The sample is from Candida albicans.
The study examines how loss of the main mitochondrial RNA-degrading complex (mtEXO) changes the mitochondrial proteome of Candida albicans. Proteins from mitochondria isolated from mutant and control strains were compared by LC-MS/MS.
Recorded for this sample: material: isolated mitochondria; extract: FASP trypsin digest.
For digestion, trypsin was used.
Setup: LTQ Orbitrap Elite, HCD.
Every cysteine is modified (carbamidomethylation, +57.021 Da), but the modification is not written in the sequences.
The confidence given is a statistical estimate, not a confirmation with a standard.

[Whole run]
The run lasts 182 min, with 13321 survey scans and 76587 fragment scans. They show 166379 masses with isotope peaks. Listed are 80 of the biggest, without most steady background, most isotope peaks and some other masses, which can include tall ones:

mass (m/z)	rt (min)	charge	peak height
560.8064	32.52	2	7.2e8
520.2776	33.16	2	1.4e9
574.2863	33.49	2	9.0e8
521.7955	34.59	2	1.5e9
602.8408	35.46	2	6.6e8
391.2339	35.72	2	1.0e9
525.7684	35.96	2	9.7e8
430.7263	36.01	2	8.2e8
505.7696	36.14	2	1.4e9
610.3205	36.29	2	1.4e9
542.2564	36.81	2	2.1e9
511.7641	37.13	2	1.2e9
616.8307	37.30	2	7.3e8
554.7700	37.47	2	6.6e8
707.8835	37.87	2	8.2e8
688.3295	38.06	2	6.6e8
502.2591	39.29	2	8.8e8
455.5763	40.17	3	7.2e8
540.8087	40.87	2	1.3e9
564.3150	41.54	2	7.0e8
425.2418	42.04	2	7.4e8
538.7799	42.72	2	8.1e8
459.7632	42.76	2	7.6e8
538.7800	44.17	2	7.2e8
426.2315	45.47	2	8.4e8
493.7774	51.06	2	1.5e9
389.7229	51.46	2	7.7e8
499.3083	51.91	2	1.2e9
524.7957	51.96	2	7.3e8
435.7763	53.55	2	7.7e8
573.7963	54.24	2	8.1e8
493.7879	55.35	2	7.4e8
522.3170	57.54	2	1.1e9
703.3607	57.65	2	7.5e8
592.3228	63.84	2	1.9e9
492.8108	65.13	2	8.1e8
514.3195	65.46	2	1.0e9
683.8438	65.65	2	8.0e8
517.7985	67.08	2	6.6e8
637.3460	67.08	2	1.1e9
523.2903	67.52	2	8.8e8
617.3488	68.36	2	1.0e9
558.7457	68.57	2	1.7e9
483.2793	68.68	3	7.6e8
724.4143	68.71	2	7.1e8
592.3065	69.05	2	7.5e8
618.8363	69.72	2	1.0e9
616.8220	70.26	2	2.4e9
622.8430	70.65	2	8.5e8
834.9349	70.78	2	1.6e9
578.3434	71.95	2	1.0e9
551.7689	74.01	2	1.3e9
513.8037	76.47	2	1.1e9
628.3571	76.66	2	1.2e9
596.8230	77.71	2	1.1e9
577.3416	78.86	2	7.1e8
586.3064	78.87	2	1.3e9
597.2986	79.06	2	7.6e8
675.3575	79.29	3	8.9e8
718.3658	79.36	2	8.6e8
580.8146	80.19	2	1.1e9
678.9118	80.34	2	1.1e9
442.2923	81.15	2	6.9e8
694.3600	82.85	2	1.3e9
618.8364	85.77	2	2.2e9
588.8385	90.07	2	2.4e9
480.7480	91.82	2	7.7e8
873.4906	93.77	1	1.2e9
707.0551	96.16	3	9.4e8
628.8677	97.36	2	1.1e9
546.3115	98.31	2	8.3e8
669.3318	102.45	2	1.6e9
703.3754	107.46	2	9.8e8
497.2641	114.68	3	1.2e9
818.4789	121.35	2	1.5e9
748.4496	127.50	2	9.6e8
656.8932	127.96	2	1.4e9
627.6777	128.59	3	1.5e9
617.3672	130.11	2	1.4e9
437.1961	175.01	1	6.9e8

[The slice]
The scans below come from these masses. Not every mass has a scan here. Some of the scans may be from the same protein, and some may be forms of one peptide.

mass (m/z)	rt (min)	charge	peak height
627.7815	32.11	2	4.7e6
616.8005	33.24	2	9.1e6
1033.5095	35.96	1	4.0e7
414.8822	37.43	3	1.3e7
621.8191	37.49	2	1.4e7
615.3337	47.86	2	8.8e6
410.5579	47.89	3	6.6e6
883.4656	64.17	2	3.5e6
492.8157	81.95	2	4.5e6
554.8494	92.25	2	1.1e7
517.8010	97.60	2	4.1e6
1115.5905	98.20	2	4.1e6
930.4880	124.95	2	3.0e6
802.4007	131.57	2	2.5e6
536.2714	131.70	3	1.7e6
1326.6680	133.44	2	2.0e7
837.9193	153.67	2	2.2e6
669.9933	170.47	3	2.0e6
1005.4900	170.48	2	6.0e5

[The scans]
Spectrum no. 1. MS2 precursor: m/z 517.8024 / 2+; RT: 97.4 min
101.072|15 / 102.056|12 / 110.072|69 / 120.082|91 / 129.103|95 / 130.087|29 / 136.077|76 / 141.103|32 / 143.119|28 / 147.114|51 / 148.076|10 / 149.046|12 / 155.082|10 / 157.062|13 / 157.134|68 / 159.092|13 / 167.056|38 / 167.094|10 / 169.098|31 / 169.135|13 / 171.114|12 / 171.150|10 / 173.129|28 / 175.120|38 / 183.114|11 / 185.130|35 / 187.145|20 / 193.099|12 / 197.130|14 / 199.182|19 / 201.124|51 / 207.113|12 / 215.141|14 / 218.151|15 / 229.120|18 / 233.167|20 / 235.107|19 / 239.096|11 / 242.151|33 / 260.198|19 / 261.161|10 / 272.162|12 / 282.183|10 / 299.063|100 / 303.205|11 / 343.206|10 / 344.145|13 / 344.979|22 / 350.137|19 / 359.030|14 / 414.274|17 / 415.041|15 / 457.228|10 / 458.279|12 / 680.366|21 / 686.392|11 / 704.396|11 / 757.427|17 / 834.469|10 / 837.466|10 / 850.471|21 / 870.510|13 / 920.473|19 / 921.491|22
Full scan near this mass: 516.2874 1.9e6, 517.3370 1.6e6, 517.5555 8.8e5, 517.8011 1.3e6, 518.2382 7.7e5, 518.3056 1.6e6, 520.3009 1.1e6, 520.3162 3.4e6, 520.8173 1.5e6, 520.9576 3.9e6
Call: LAGISFDIAK - 99%
From: Spa2p (SPA2, A0A1D8PFH4)
Annotated peaks: 120.082 -> immonium F; 129.103 -> y1-H2O; 130.087 -> y1-NH3; 147.114 -> y1; 157.134 -> a2; 185.130 -> b2; 201.124 -> y2-NH3; 218.151 -> y2; 242.151 -> b3; 350.137 -> internal SFD; 680.366 -> y6; 850.471 -> y8

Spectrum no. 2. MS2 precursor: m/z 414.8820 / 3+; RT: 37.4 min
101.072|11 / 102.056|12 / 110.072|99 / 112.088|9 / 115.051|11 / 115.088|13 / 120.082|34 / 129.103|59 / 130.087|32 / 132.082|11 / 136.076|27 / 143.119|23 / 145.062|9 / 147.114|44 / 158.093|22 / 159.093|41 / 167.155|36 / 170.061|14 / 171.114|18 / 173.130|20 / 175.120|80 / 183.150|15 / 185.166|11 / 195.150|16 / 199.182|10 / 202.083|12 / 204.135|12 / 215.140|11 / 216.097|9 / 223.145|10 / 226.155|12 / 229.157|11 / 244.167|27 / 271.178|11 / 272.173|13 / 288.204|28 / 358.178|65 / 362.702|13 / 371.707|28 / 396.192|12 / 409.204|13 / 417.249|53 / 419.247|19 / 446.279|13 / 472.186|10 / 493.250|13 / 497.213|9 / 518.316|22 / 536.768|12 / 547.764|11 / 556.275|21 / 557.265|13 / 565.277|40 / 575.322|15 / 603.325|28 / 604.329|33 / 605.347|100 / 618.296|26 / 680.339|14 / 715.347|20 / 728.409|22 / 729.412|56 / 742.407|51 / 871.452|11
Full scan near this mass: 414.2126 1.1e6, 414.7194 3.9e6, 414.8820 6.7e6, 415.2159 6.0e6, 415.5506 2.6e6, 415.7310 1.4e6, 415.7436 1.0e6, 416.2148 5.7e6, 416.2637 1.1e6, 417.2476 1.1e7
Call: LGSNEHSVMLR - 99%
From: Spa2p (SPA2, A0A1D8PFH4)
Annotated peaks: 102.056 -> immonium E; 110.072 -> immonium H; 112.088 -> immonium R-NH3; 143.119 -> a2; 158.093 -> y1-NH3; 171.114 -> b2; 175.120 -> y1; 271.178 -> y2-NH3; 288.204 -> y2; 358.178 -> y9³⁺; 362.702 -> y6-H2O²⁺; 371.707 -> y6²⁺; 409.204 -> parent-NH3³⁺; 419.247 -> y3; 493.250 -> y8²⁺; 518.316 -> y4; 536.768 -> y9²⁺; 556.275 -> y10-H2O²⁺; 565.277 -> y10²⁺; 605.347 -> y5; 742.407 -> y6; 871.452 -> y7

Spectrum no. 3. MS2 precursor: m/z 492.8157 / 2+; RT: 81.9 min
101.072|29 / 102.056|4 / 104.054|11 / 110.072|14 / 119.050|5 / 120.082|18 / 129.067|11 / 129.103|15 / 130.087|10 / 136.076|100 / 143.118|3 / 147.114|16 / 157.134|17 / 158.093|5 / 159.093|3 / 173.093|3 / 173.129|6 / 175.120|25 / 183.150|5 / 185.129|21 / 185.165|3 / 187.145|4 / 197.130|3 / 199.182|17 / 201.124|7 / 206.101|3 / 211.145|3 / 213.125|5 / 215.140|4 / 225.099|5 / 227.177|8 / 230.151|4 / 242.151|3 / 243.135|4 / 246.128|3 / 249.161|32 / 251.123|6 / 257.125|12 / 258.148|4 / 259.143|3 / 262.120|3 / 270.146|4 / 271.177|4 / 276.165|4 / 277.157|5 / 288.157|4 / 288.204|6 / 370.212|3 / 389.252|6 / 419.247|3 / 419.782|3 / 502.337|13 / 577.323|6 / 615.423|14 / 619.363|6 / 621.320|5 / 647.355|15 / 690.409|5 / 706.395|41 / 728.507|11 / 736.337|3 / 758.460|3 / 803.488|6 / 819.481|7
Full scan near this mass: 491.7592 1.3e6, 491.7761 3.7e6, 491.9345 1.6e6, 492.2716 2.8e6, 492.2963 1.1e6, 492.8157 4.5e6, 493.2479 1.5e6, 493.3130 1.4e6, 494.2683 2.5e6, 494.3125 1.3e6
Call: GAQLILLTR - 99%
From: Oxidoreductase (CAALFM_C106770WA, A0A1D8PDW2)
Annotated peaks: 101.072 -> a2; 129.067 -> b2; 158.093 -> y1-NH3; 175.120 -> y1; 257.125 -> b3; 259.143 -> y2-NH3; 276.165 -> y2; 370.212 -> b4; 389.252 -> y3; 419.782 -> y7-H2O²⁺; 502.337 -> y4; 615.423 -> y5; 728.507 -> y6

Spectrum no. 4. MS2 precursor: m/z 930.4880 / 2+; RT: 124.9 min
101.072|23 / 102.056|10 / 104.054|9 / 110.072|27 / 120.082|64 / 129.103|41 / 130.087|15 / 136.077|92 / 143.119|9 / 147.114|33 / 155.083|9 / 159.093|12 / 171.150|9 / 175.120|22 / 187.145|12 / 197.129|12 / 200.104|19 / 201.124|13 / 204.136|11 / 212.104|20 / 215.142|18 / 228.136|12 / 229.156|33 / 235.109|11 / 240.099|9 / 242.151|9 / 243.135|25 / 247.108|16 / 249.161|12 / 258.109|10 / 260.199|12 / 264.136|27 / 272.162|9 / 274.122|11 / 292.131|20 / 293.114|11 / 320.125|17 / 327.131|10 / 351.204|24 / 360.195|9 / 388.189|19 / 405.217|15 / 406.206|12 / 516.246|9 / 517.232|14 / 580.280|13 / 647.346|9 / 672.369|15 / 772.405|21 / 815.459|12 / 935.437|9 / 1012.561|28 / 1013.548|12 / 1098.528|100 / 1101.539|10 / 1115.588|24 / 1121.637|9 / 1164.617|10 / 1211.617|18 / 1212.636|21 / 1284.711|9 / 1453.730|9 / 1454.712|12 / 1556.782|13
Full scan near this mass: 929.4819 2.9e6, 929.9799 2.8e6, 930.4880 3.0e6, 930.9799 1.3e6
Call: QYIELIPNDYLYASR via the M+2 peak - 80%; alternatively other - 20%
From: VASt domain-containing protein (CAALFM_C107440WA, A0A1D8PE20), if the peptide is right
Annotated peaks: 101.072 -> a1; 102.056 -> immonium E; 136.077 -> immonium Y; 175.120 -> y1; 264.136 -> a2; 274.122 -> b2-H2O; 292.131 -> b2; 327.131 -> internal PND; 388.189 -> b3-NH3; 405.217 -> b3; 516.246 -> b4-H2O; 517.232 -> b4-NH3; 647.346 -> b5; 772.405 -> y6; 1098.528 -> y9; 1211.617 -> y10

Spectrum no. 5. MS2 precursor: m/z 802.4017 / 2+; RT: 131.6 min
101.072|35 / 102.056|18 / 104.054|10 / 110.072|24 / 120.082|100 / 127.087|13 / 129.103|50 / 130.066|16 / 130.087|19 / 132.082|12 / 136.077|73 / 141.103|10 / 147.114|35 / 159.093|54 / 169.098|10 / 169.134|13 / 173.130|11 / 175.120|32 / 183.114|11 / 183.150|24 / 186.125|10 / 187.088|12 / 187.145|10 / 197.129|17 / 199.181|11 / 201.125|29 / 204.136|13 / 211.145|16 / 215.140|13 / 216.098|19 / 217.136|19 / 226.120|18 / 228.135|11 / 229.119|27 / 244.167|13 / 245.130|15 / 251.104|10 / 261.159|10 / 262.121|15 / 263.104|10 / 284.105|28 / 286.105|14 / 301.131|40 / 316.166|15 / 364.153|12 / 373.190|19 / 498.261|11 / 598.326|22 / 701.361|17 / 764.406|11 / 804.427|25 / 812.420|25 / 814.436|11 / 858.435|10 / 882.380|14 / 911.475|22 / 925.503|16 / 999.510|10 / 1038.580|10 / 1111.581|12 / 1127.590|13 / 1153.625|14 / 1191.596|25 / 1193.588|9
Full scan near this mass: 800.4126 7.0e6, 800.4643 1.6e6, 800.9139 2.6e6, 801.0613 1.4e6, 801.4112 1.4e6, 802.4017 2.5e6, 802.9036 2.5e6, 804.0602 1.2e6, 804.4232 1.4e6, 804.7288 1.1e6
Call: DSTFDLITNVWHR - 99%
From: VASt domain-containing protein (CAALFM_C107440WA, A0A1D8PE20)
Annotated peaks: 110.072 -> immonium H; 120.082 -> immonium F; 159.093 -> immonium W; 175.120 -> y1; 286.105 -> b3-H2O; 364.153 -> internal TFD; 498.261 -> y3; 701.361 -> y11²⁺; 812.420 -> y6; 925.503 -> y7; 1038.580 -> y8; 1153.625 -> y9

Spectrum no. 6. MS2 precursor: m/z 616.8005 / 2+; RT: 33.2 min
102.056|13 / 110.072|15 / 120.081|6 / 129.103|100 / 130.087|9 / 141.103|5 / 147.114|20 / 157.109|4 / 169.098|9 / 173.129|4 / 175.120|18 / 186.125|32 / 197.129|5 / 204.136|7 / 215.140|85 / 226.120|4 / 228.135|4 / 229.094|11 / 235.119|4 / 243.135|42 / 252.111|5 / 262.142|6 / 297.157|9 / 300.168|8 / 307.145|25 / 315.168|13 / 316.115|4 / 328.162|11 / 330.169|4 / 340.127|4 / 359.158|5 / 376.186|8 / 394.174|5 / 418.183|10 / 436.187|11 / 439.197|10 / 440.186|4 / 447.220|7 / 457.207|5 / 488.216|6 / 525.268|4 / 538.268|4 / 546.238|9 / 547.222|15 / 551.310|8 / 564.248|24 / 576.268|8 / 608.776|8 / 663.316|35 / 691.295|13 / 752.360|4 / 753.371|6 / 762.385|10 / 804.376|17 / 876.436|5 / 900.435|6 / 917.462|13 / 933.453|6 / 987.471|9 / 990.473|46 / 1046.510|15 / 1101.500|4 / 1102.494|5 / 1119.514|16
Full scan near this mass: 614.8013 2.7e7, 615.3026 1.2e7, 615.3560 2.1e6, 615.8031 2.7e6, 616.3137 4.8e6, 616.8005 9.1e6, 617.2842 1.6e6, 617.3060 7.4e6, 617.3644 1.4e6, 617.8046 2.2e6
Call: IEGGNVVQECK - 90%
From: Oxidoreductase (CAALFM_C106770WA, A0A1D8PDW2)
Annotated peaks: 102.056 -> immonium E; 129.103 -> y1-H2O; 130.087 -> y1-NH3; 147.114 -> y1; 215.140 -> a2; 228.135 -> internal VQ; 229.094 -> internal GGN; 243.135 -> b2; 307.145 -> y2; 328.162 -> internal GGNV; 436.187 -> y3; 546.238 -> y4-H2O; 547.222 -> y4-NH3; 564.248 -> y4; 663.316 -> y5; 762.385 -> y6; 876.436 -> y7; 933.453 -> y8; 990.473 -> y9; 1101.500 -> y10-H2O; 1102.494 -> y10-NH3; 1119.514 -> y10
Apparently also in the isolation window: GKELLDEANDK/2 at m/z 616.31, with 186.125 -> b2; 262.142 -> y2; 315.168 -> b3; 376.186 -> y3; 447.220 -> y4; 576.268 -> y5; 691.295 -> y6; 804.376 -> y7; 917.462 -> y8; 1046.510 -> y9

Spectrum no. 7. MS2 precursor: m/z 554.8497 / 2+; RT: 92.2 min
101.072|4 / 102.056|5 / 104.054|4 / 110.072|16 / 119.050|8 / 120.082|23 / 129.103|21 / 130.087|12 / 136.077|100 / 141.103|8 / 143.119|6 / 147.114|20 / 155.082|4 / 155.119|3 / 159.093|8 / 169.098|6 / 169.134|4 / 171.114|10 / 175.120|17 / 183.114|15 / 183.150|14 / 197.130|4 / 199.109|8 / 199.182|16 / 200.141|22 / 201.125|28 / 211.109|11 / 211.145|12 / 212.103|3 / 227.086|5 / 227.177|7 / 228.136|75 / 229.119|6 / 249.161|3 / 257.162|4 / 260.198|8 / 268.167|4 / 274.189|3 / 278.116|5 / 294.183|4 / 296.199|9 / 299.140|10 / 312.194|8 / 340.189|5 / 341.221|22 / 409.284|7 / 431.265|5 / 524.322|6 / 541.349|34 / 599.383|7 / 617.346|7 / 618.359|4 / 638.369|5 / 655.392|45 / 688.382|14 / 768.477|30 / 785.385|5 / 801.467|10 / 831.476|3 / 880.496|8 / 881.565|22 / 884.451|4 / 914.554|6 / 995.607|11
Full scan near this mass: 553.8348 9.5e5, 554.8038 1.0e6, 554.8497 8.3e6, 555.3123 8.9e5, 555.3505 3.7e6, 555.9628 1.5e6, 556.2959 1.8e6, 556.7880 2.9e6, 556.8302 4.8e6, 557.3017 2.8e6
Call: INLINPGIVR - 99%
From: Oxidoreductase (CAALFM_C106770WA, A0A1D8PDW2)
Annotated peaks: 175.120 -> y1; 200.141 -> a2; 211.109 -> b2-NH3; 228.136 -> b2; 257.162 -> y2-NH3; 268.167 -> internal PGI; 274.189 -> y2; 341.221 -> b3; 524.322 -> y5-NH3; 541.349 -> y5; 638.369 -> y6-NH3; 655.392 -> y6; 768.477 -> y7; 881.565 -> y8; 995.607 -> y9

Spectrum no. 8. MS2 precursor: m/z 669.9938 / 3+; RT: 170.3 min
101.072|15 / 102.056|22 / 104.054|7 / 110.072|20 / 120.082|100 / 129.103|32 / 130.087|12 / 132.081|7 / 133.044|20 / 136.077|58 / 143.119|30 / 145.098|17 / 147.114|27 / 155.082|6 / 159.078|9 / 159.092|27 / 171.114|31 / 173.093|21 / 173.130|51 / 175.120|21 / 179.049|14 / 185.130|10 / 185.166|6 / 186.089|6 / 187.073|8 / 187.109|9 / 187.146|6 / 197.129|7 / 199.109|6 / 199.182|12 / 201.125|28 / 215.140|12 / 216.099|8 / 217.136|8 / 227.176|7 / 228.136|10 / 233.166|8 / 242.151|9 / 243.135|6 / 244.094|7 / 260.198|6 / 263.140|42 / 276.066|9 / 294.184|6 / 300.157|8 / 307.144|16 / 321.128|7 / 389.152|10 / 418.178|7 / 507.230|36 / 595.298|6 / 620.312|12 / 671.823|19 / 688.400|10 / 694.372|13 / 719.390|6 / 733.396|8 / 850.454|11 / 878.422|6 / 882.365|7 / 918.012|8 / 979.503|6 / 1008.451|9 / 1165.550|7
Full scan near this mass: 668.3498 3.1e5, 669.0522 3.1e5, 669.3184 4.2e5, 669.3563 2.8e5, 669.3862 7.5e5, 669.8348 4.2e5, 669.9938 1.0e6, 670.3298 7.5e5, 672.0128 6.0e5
Call: SIGELNCILCDLIAECK - 90%
From: Spa2p (SPA2, A0A1D8PFH4)
Annotated peaks: 102.056 -> immonium E; 129.103 -> y1-H2O; 130.087 -> y1-NH3; 133.044 -> immonium C(cam); 147.114 -> y1; 173.130 -> a2; 201.125 -> b2; 300.157 -> internal IGE; 307.144 -> y2; 389.152 -> internal LCD; 418.178 -> y3-H2O; 507.230 -> y4; 620.312 -> y5; 733.396 -> y6; 1008.451 -> y8

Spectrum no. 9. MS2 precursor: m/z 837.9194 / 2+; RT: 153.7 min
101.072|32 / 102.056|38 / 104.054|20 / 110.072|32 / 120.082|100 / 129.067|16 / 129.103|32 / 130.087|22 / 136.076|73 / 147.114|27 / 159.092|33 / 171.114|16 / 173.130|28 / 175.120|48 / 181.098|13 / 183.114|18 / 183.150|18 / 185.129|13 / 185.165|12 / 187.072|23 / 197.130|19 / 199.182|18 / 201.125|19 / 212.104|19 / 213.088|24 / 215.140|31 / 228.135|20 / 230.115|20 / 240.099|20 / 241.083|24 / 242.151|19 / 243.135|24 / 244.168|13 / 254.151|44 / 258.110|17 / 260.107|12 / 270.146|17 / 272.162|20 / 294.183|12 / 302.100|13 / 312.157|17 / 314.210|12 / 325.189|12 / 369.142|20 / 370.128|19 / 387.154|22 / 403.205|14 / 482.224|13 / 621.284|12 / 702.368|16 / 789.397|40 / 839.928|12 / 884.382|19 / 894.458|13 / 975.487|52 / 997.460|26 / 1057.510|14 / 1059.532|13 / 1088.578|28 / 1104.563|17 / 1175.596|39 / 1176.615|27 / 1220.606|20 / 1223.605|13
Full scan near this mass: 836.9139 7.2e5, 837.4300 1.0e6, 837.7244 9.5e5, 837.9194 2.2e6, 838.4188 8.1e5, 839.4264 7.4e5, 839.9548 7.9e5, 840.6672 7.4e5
Call: QEELSLWSWLNNR - 99%
From: VASt domain-containing protein (CAALFM_C107440WA, A0A1D8PE20)
Annotated peaks: 101.072 -> a1; 102.056 -> immonium E; 159.092 -> immonium W; 175.120 -> y1; 230.115 -> a2; 240.099 -> b2-H2O; 241.083 -> b2-NH3; 258.110 -> b2; 314.210 -> internal LSL; 369.142 -> b3-H2O; 370.128 -> b3-NH3; 387.154 -> b3; 403.205 -> y3; 482.224 -> b4-H2O; 702.368 -> y5; 789.397 -> y6; 975.487 -> y7; 1088.578 -> y8; 1175.596 -> y9

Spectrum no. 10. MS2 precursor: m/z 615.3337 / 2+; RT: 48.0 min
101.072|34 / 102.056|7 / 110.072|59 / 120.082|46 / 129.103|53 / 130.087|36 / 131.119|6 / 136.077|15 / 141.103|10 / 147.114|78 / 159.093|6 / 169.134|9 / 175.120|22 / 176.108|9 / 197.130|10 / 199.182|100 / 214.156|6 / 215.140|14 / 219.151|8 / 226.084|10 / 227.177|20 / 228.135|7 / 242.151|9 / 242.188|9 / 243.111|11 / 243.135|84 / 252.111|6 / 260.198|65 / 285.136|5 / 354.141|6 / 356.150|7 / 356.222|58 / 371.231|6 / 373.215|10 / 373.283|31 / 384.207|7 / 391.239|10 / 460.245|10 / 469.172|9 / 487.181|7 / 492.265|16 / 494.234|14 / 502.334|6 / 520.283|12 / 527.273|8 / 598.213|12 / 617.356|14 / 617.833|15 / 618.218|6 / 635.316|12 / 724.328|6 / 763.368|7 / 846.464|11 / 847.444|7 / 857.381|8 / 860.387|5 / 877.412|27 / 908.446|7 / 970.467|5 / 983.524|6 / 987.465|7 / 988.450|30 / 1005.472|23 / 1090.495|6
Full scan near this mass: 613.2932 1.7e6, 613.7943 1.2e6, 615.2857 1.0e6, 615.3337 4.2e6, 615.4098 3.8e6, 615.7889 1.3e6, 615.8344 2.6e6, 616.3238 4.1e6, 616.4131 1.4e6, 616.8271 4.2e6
Call: VFHNTEELIK - 99%
From: Oxidoreductase (CAALFM_C106770WA, A0A1D8PDW2)
Annotated peaks: 102.056 -> immonium E; 110.072 -> immonium H; 120.082 -> immonium F; 129.103 -> y1-H2O; 130.087 -> y1-NH3; 147.114 -> y1; 219.151 -> a2; 242.188 -> y2-H2O; 260.198 -> y2; 356.222 -> internal ELI; 373.283 -> y3; 384.207 -> b3; 492.265 -> y8²⁺; 846.464 -> y7; 857.381 -> b7; 970.467 -> b8; 983.524 -> y8

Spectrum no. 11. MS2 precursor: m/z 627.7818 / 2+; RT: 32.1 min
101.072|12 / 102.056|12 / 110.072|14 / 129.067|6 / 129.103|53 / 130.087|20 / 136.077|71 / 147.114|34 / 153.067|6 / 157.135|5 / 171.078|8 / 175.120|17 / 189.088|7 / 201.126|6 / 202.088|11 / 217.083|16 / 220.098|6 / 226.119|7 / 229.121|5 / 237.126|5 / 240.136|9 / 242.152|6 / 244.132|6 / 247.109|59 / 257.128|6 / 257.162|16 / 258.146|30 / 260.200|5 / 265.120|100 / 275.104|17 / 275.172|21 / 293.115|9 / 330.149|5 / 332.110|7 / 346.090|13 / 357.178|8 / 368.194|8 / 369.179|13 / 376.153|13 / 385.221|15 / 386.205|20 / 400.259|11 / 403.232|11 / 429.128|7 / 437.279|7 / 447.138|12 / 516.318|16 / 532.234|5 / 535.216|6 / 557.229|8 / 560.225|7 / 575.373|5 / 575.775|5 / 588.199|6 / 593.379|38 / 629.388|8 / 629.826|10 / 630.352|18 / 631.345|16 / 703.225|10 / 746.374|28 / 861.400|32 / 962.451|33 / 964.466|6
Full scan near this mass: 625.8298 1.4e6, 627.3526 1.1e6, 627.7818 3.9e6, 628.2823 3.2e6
Call: EYTDDDLQQK - 99%
From: Oxidoreductase (CAALFM_C106770WA, A0A1D8PDW2)
Annotated peaks: 101.072 -> immonium Q; 102.056 -> a1; 129.103 -> y1-H2O; 130.087 -> y1-NH3; 136.077 -> immonium Y; 147.114 -> y1; 189.088 -> internal TD-CO; 201.126 -> internal DL-CO; 217.083 -> internal TD; 229.121 -> internal DL; 242.152 -> internal LQ; 257.128 -> internal QQ; 257.162 -> y2-H2O; 258.146 -> y2-NH3; 265.120 -> a2; 275.104 -> b2-H2O; 275.172 -> y2; 293.115 -> b2; 332.110 -> internal TDD; 346.090 -> internal DDD; 357.178 -> internal DLQ; 376.153 -> b3-H2O; 385.221 -> y3-H2O; 386.205 -> y3-NH3; 403.232 -> y3; 447.138 -> internal TDDD; 516.318 -> y4; 631.345 -> y5; 746.374 -> y6; 861.400 -> y7; 962.451 -> y8

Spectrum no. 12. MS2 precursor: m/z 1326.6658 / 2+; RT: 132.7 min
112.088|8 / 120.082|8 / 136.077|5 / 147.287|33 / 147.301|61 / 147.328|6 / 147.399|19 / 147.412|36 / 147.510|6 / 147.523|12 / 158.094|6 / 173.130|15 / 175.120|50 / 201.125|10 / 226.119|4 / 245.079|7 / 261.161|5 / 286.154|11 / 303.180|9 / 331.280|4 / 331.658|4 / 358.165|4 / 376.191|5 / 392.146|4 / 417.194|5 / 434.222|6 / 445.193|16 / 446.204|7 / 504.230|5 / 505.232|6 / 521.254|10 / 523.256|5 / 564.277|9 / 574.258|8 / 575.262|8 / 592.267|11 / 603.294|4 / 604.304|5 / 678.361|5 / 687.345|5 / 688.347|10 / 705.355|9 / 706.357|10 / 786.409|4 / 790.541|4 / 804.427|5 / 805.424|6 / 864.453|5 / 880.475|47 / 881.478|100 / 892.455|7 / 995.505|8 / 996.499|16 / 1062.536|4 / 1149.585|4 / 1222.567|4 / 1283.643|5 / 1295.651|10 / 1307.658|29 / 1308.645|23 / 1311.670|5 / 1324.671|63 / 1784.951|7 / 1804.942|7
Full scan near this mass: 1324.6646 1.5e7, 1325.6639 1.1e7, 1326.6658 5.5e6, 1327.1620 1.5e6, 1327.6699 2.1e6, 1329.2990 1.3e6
Call: unidentified

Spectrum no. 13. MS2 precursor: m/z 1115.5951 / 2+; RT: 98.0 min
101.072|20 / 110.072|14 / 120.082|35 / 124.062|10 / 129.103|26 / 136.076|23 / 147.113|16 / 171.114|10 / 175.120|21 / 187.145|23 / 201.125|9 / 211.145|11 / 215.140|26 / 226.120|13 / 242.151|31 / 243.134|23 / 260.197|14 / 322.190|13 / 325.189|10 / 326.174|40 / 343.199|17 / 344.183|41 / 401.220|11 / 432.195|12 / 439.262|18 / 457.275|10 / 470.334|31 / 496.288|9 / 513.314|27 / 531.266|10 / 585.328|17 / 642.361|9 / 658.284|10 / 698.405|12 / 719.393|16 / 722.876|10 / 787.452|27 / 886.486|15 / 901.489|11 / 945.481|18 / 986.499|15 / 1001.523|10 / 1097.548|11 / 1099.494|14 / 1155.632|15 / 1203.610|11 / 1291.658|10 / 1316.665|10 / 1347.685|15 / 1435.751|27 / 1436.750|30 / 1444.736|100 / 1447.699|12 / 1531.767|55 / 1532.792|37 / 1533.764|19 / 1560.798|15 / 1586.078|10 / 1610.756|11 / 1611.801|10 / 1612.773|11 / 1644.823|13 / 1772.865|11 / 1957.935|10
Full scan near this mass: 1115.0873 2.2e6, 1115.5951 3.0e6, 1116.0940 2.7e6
Call: LETIQLSPGSTSNNPSTLELK via the M+1 peak - 99%
From: Spa2p (SPA2, A0A1D8PFH4)
Annotated peaks: 101.072 -> immonium Q; 129.103 -> y1-H2O; 147.113 -> y1; 215.140 -> a2; 243.134 -> b2; 260.197 -> y2; 325.189 -> internal TIQ-H2O; 326.174 -> b3-H2O; 343.199 -> internal TIQ; 344.183 -> b3; 439.262 -> b4-H2O; 457.275 -> b4; 585.328 -> b5; 698.405 -> b6; 722.876 -> y14²⁺; 787.452 -> y7; 901.489 -> y8; 1203.610 -> y11; 1347.685 -> y13; 1444.736 -> y14; 1531.767 -> y15; 1644.823 -> y16

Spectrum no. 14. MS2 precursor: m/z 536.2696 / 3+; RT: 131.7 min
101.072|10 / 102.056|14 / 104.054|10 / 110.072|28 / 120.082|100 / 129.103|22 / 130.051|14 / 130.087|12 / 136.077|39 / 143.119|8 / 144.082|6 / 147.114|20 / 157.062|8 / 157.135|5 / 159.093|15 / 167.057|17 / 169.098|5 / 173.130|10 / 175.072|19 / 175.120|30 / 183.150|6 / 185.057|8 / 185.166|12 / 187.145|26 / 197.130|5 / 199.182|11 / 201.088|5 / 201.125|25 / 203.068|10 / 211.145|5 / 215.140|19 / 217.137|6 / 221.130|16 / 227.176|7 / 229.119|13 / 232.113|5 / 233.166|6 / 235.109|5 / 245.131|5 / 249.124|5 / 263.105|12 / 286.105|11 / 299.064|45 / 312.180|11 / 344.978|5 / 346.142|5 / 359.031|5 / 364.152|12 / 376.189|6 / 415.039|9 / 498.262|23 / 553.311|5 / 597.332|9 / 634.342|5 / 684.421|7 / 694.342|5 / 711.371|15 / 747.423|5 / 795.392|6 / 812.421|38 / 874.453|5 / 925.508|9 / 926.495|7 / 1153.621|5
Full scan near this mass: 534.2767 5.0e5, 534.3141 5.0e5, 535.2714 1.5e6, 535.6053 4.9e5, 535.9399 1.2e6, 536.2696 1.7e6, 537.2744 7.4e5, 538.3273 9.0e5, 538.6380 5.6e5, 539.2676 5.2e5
Call: DSTFDLITNVWHR via the M+3 peak - 90%
From: VASt domain-containing protein (CAALFM_C107440WA, A0A1D8PE20)
Annotated peaks: 110.072 -> immonium H; 120.082 -> immonium F; 159.093 -> immonium W; 175.072 -> a2; 175.120 -> y1; 185.057 -> b2-H2O; 203.068 -> b2; 286.105 -> b3-H2O; 312.180 -> y2; 346.142 -> internal TFD-H2O; 364.152 -> internal TFD; 376.189 -> internal FDL; 498.262 -> y3; 597.332 -> y4; 694.342 -> y5-NH3; 711.371 -> y5; 795.392 -> y6-NH3; 812.421 -> y6; 925.508 -> y7; 1153.621 -> y9

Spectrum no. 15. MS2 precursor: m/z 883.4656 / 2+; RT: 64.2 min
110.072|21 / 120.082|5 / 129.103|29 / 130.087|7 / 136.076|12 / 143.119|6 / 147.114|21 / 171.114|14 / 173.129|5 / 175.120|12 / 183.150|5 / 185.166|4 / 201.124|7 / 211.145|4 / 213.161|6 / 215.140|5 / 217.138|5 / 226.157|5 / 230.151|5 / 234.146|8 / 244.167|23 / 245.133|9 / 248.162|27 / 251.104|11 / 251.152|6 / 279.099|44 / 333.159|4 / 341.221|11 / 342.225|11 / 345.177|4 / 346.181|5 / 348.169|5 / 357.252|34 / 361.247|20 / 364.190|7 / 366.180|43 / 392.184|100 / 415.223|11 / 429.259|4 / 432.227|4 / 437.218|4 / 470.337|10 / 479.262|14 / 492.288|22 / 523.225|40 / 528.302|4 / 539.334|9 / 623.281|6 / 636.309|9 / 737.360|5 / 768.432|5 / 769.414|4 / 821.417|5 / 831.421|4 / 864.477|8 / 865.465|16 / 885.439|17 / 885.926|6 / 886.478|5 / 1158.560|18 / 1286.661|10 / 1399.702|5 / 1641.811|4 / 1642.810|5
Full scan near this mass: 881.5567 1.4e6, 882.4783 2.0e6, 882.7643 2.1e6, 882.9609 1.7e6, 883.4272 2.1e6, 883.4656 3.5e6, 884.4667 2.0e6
Call: DLHIKPETPEELESK via the M+1 peak - 80%; alternatively other - 20%
From: Oxidoreductase (CAALFM_C106770WA, A0A1D8PDW2), if the peptide is right
Annotated peaks: 110.072 -> immonium H; 129.103 -> y1-H2O; 130.087 -> y1-NH3; 147.114 -> y1; 201.124 -> a2; 234.146 -> y2; 345.177 -> y3-H2O; 348.169 -> b3-H2O; 366.180 -> b3; 479.262 -> b4; 831.421 -> y7; 1158.560 -> y10; 1286.661 -> y11

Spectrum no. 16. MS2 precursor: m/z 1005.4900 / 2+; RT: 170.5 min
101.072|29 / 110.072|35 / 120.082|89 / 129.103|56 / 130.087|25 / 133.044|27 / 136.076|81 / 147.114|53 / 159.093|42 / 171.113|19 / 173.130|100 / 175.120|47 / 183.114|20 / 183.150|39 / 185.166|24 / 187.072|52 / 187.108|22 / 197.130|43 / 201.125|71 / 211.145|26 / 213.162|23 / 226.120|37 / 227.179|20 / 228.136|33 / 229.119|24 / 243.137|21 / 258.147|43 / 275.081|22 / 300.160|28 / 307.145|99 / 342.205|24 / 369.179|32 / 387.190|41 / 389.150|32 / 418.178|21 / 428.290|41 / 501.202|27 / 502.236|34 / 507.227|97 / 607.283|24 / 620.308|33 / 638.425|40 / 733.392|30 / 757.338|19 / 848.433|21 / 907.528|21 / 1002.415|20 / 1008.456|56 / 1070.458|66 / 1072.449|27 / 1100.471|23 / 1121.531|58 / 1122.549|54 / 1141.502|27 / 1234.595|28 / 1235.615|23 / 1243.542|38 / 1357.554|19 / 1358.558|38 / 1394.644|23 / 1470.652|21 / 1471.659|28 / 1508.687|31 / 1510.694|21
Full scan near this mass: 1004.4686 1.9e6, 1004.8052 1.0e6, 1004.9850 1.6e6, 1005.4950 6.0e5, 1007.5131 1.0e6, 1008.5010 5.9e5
Call: SIGELNCILCDLIAECK via the M+2 peak - 99%
From: Spa2p (SPA2, A0A1D8PFH4)
Annotated peaks: 129.103 -> y1-H2O; 130.087 -> y1-NH3; 133.044 -> immonium C(cam); 147.114 -> y1; 173.130 -> a2; 183.114 -> b2-H2O; 201.125 -> b2; 258.147 -> b3; 300.160 -> internal IGE; 307.145 -> y2; 342.205 -> internal DLI; 369.179 -> b4-H2O; 387.190 -> b4; 389.150 -> internal LCD; 418.178 -> y3-H2O; 502.236 -> internal ILCD; 507.227 -> y4; 620.308 -> y5; 733.392 -> y6; 848.433 -> y7; 1008.456 -> y8; 1121.531 -> y9; 1394.644 -> y11; 1508.687 -> y12

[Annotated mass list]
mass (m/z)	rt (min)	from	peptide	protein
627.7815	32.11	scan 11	EYTDDDLQQK	Oxidoreductase (A0A1D8PDW2)
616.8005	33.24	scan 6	IEGGNVVQECK	Oxidoreductase (A0A1D8PDW2)
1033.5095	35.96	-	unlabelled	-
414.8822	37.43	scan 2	LGSNEHSVMLR	SPA2
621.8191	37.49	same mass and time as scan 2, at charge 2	LGSNEHSVMLR	SPA2
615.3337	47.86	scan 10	VFHNTEELIK	Oxidoreductase (A0A1D8PDW2)
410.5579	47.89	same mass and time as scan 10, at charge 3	VFHNTEELIK	Oxidoreductase (A0A1D8PDW2)
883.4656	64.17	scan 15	DLHIKPETPEELESK via the M+1 peak (uncertain)	Oxidoreductase (A0A1D8PDW2), if the peptide is right
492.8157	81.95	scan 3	GAQLILLTR	Oxidoreductase (A0A1D8PDW2)
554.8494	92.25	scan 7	INLINPGIVR	Oxidoreductase (A0A1D8PDW2)
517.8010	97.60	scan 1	LAGISFDIAK	SPA2
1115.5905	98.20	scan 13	LETIQLSPGSTSNNPSTLELK via the M+1 peak	SPA2
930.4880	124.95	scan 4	QYIELIPNDYLYASR via the M+2 peak (uncertain)	VASt domain-containing protein (A0A1D8PE20), if the peptide is right
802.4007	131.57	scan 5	DSTFDLITNVWHR	VASt domain-containing protein (A0A1D8PE20)
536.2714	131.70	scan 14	DSTFDLITNVWHR via the M+3 peak	VASt domain-containing protein (A0A1D8PE20)
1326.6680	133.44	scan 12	unlabelled	-
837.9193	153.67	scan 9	QEELSLWSWLNNR	VASt domain-containing protein (A0A1D8PE20)
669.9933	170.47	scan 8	SIGELNCILCDLIAECK	SPA2
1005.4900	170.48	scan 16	SIGELNCILCDLIAECK via the M+2 peak	SPA2

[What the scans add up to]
- Scans 1, 2, 8, 13 and 16: 4 peptides of Spa2p (SPA2, A0A1D8PFH4). These scans cover residues 432-452, 546-556, 584-600 and 1427-1436 of its 1466 residues.
- Scans 3, 6, 7, 10 and 11: 5 peptides of Oxidoreductase (CAALFM_C106770WA, A0A1D8PDW2). These scans cover residues 117-125, 301-310, 362-372 and 380-399 of its 507 residues. Scan 15 may belong here too.
- Scans 5, 9 and 14: 2 peptides of VASt domain-containing protein (CAALFM_C107440WA, A0A1D8PE20). These scans cover residues 562-574 and 1009-1021 of its 1073 residues. Scan 4 may belong here too.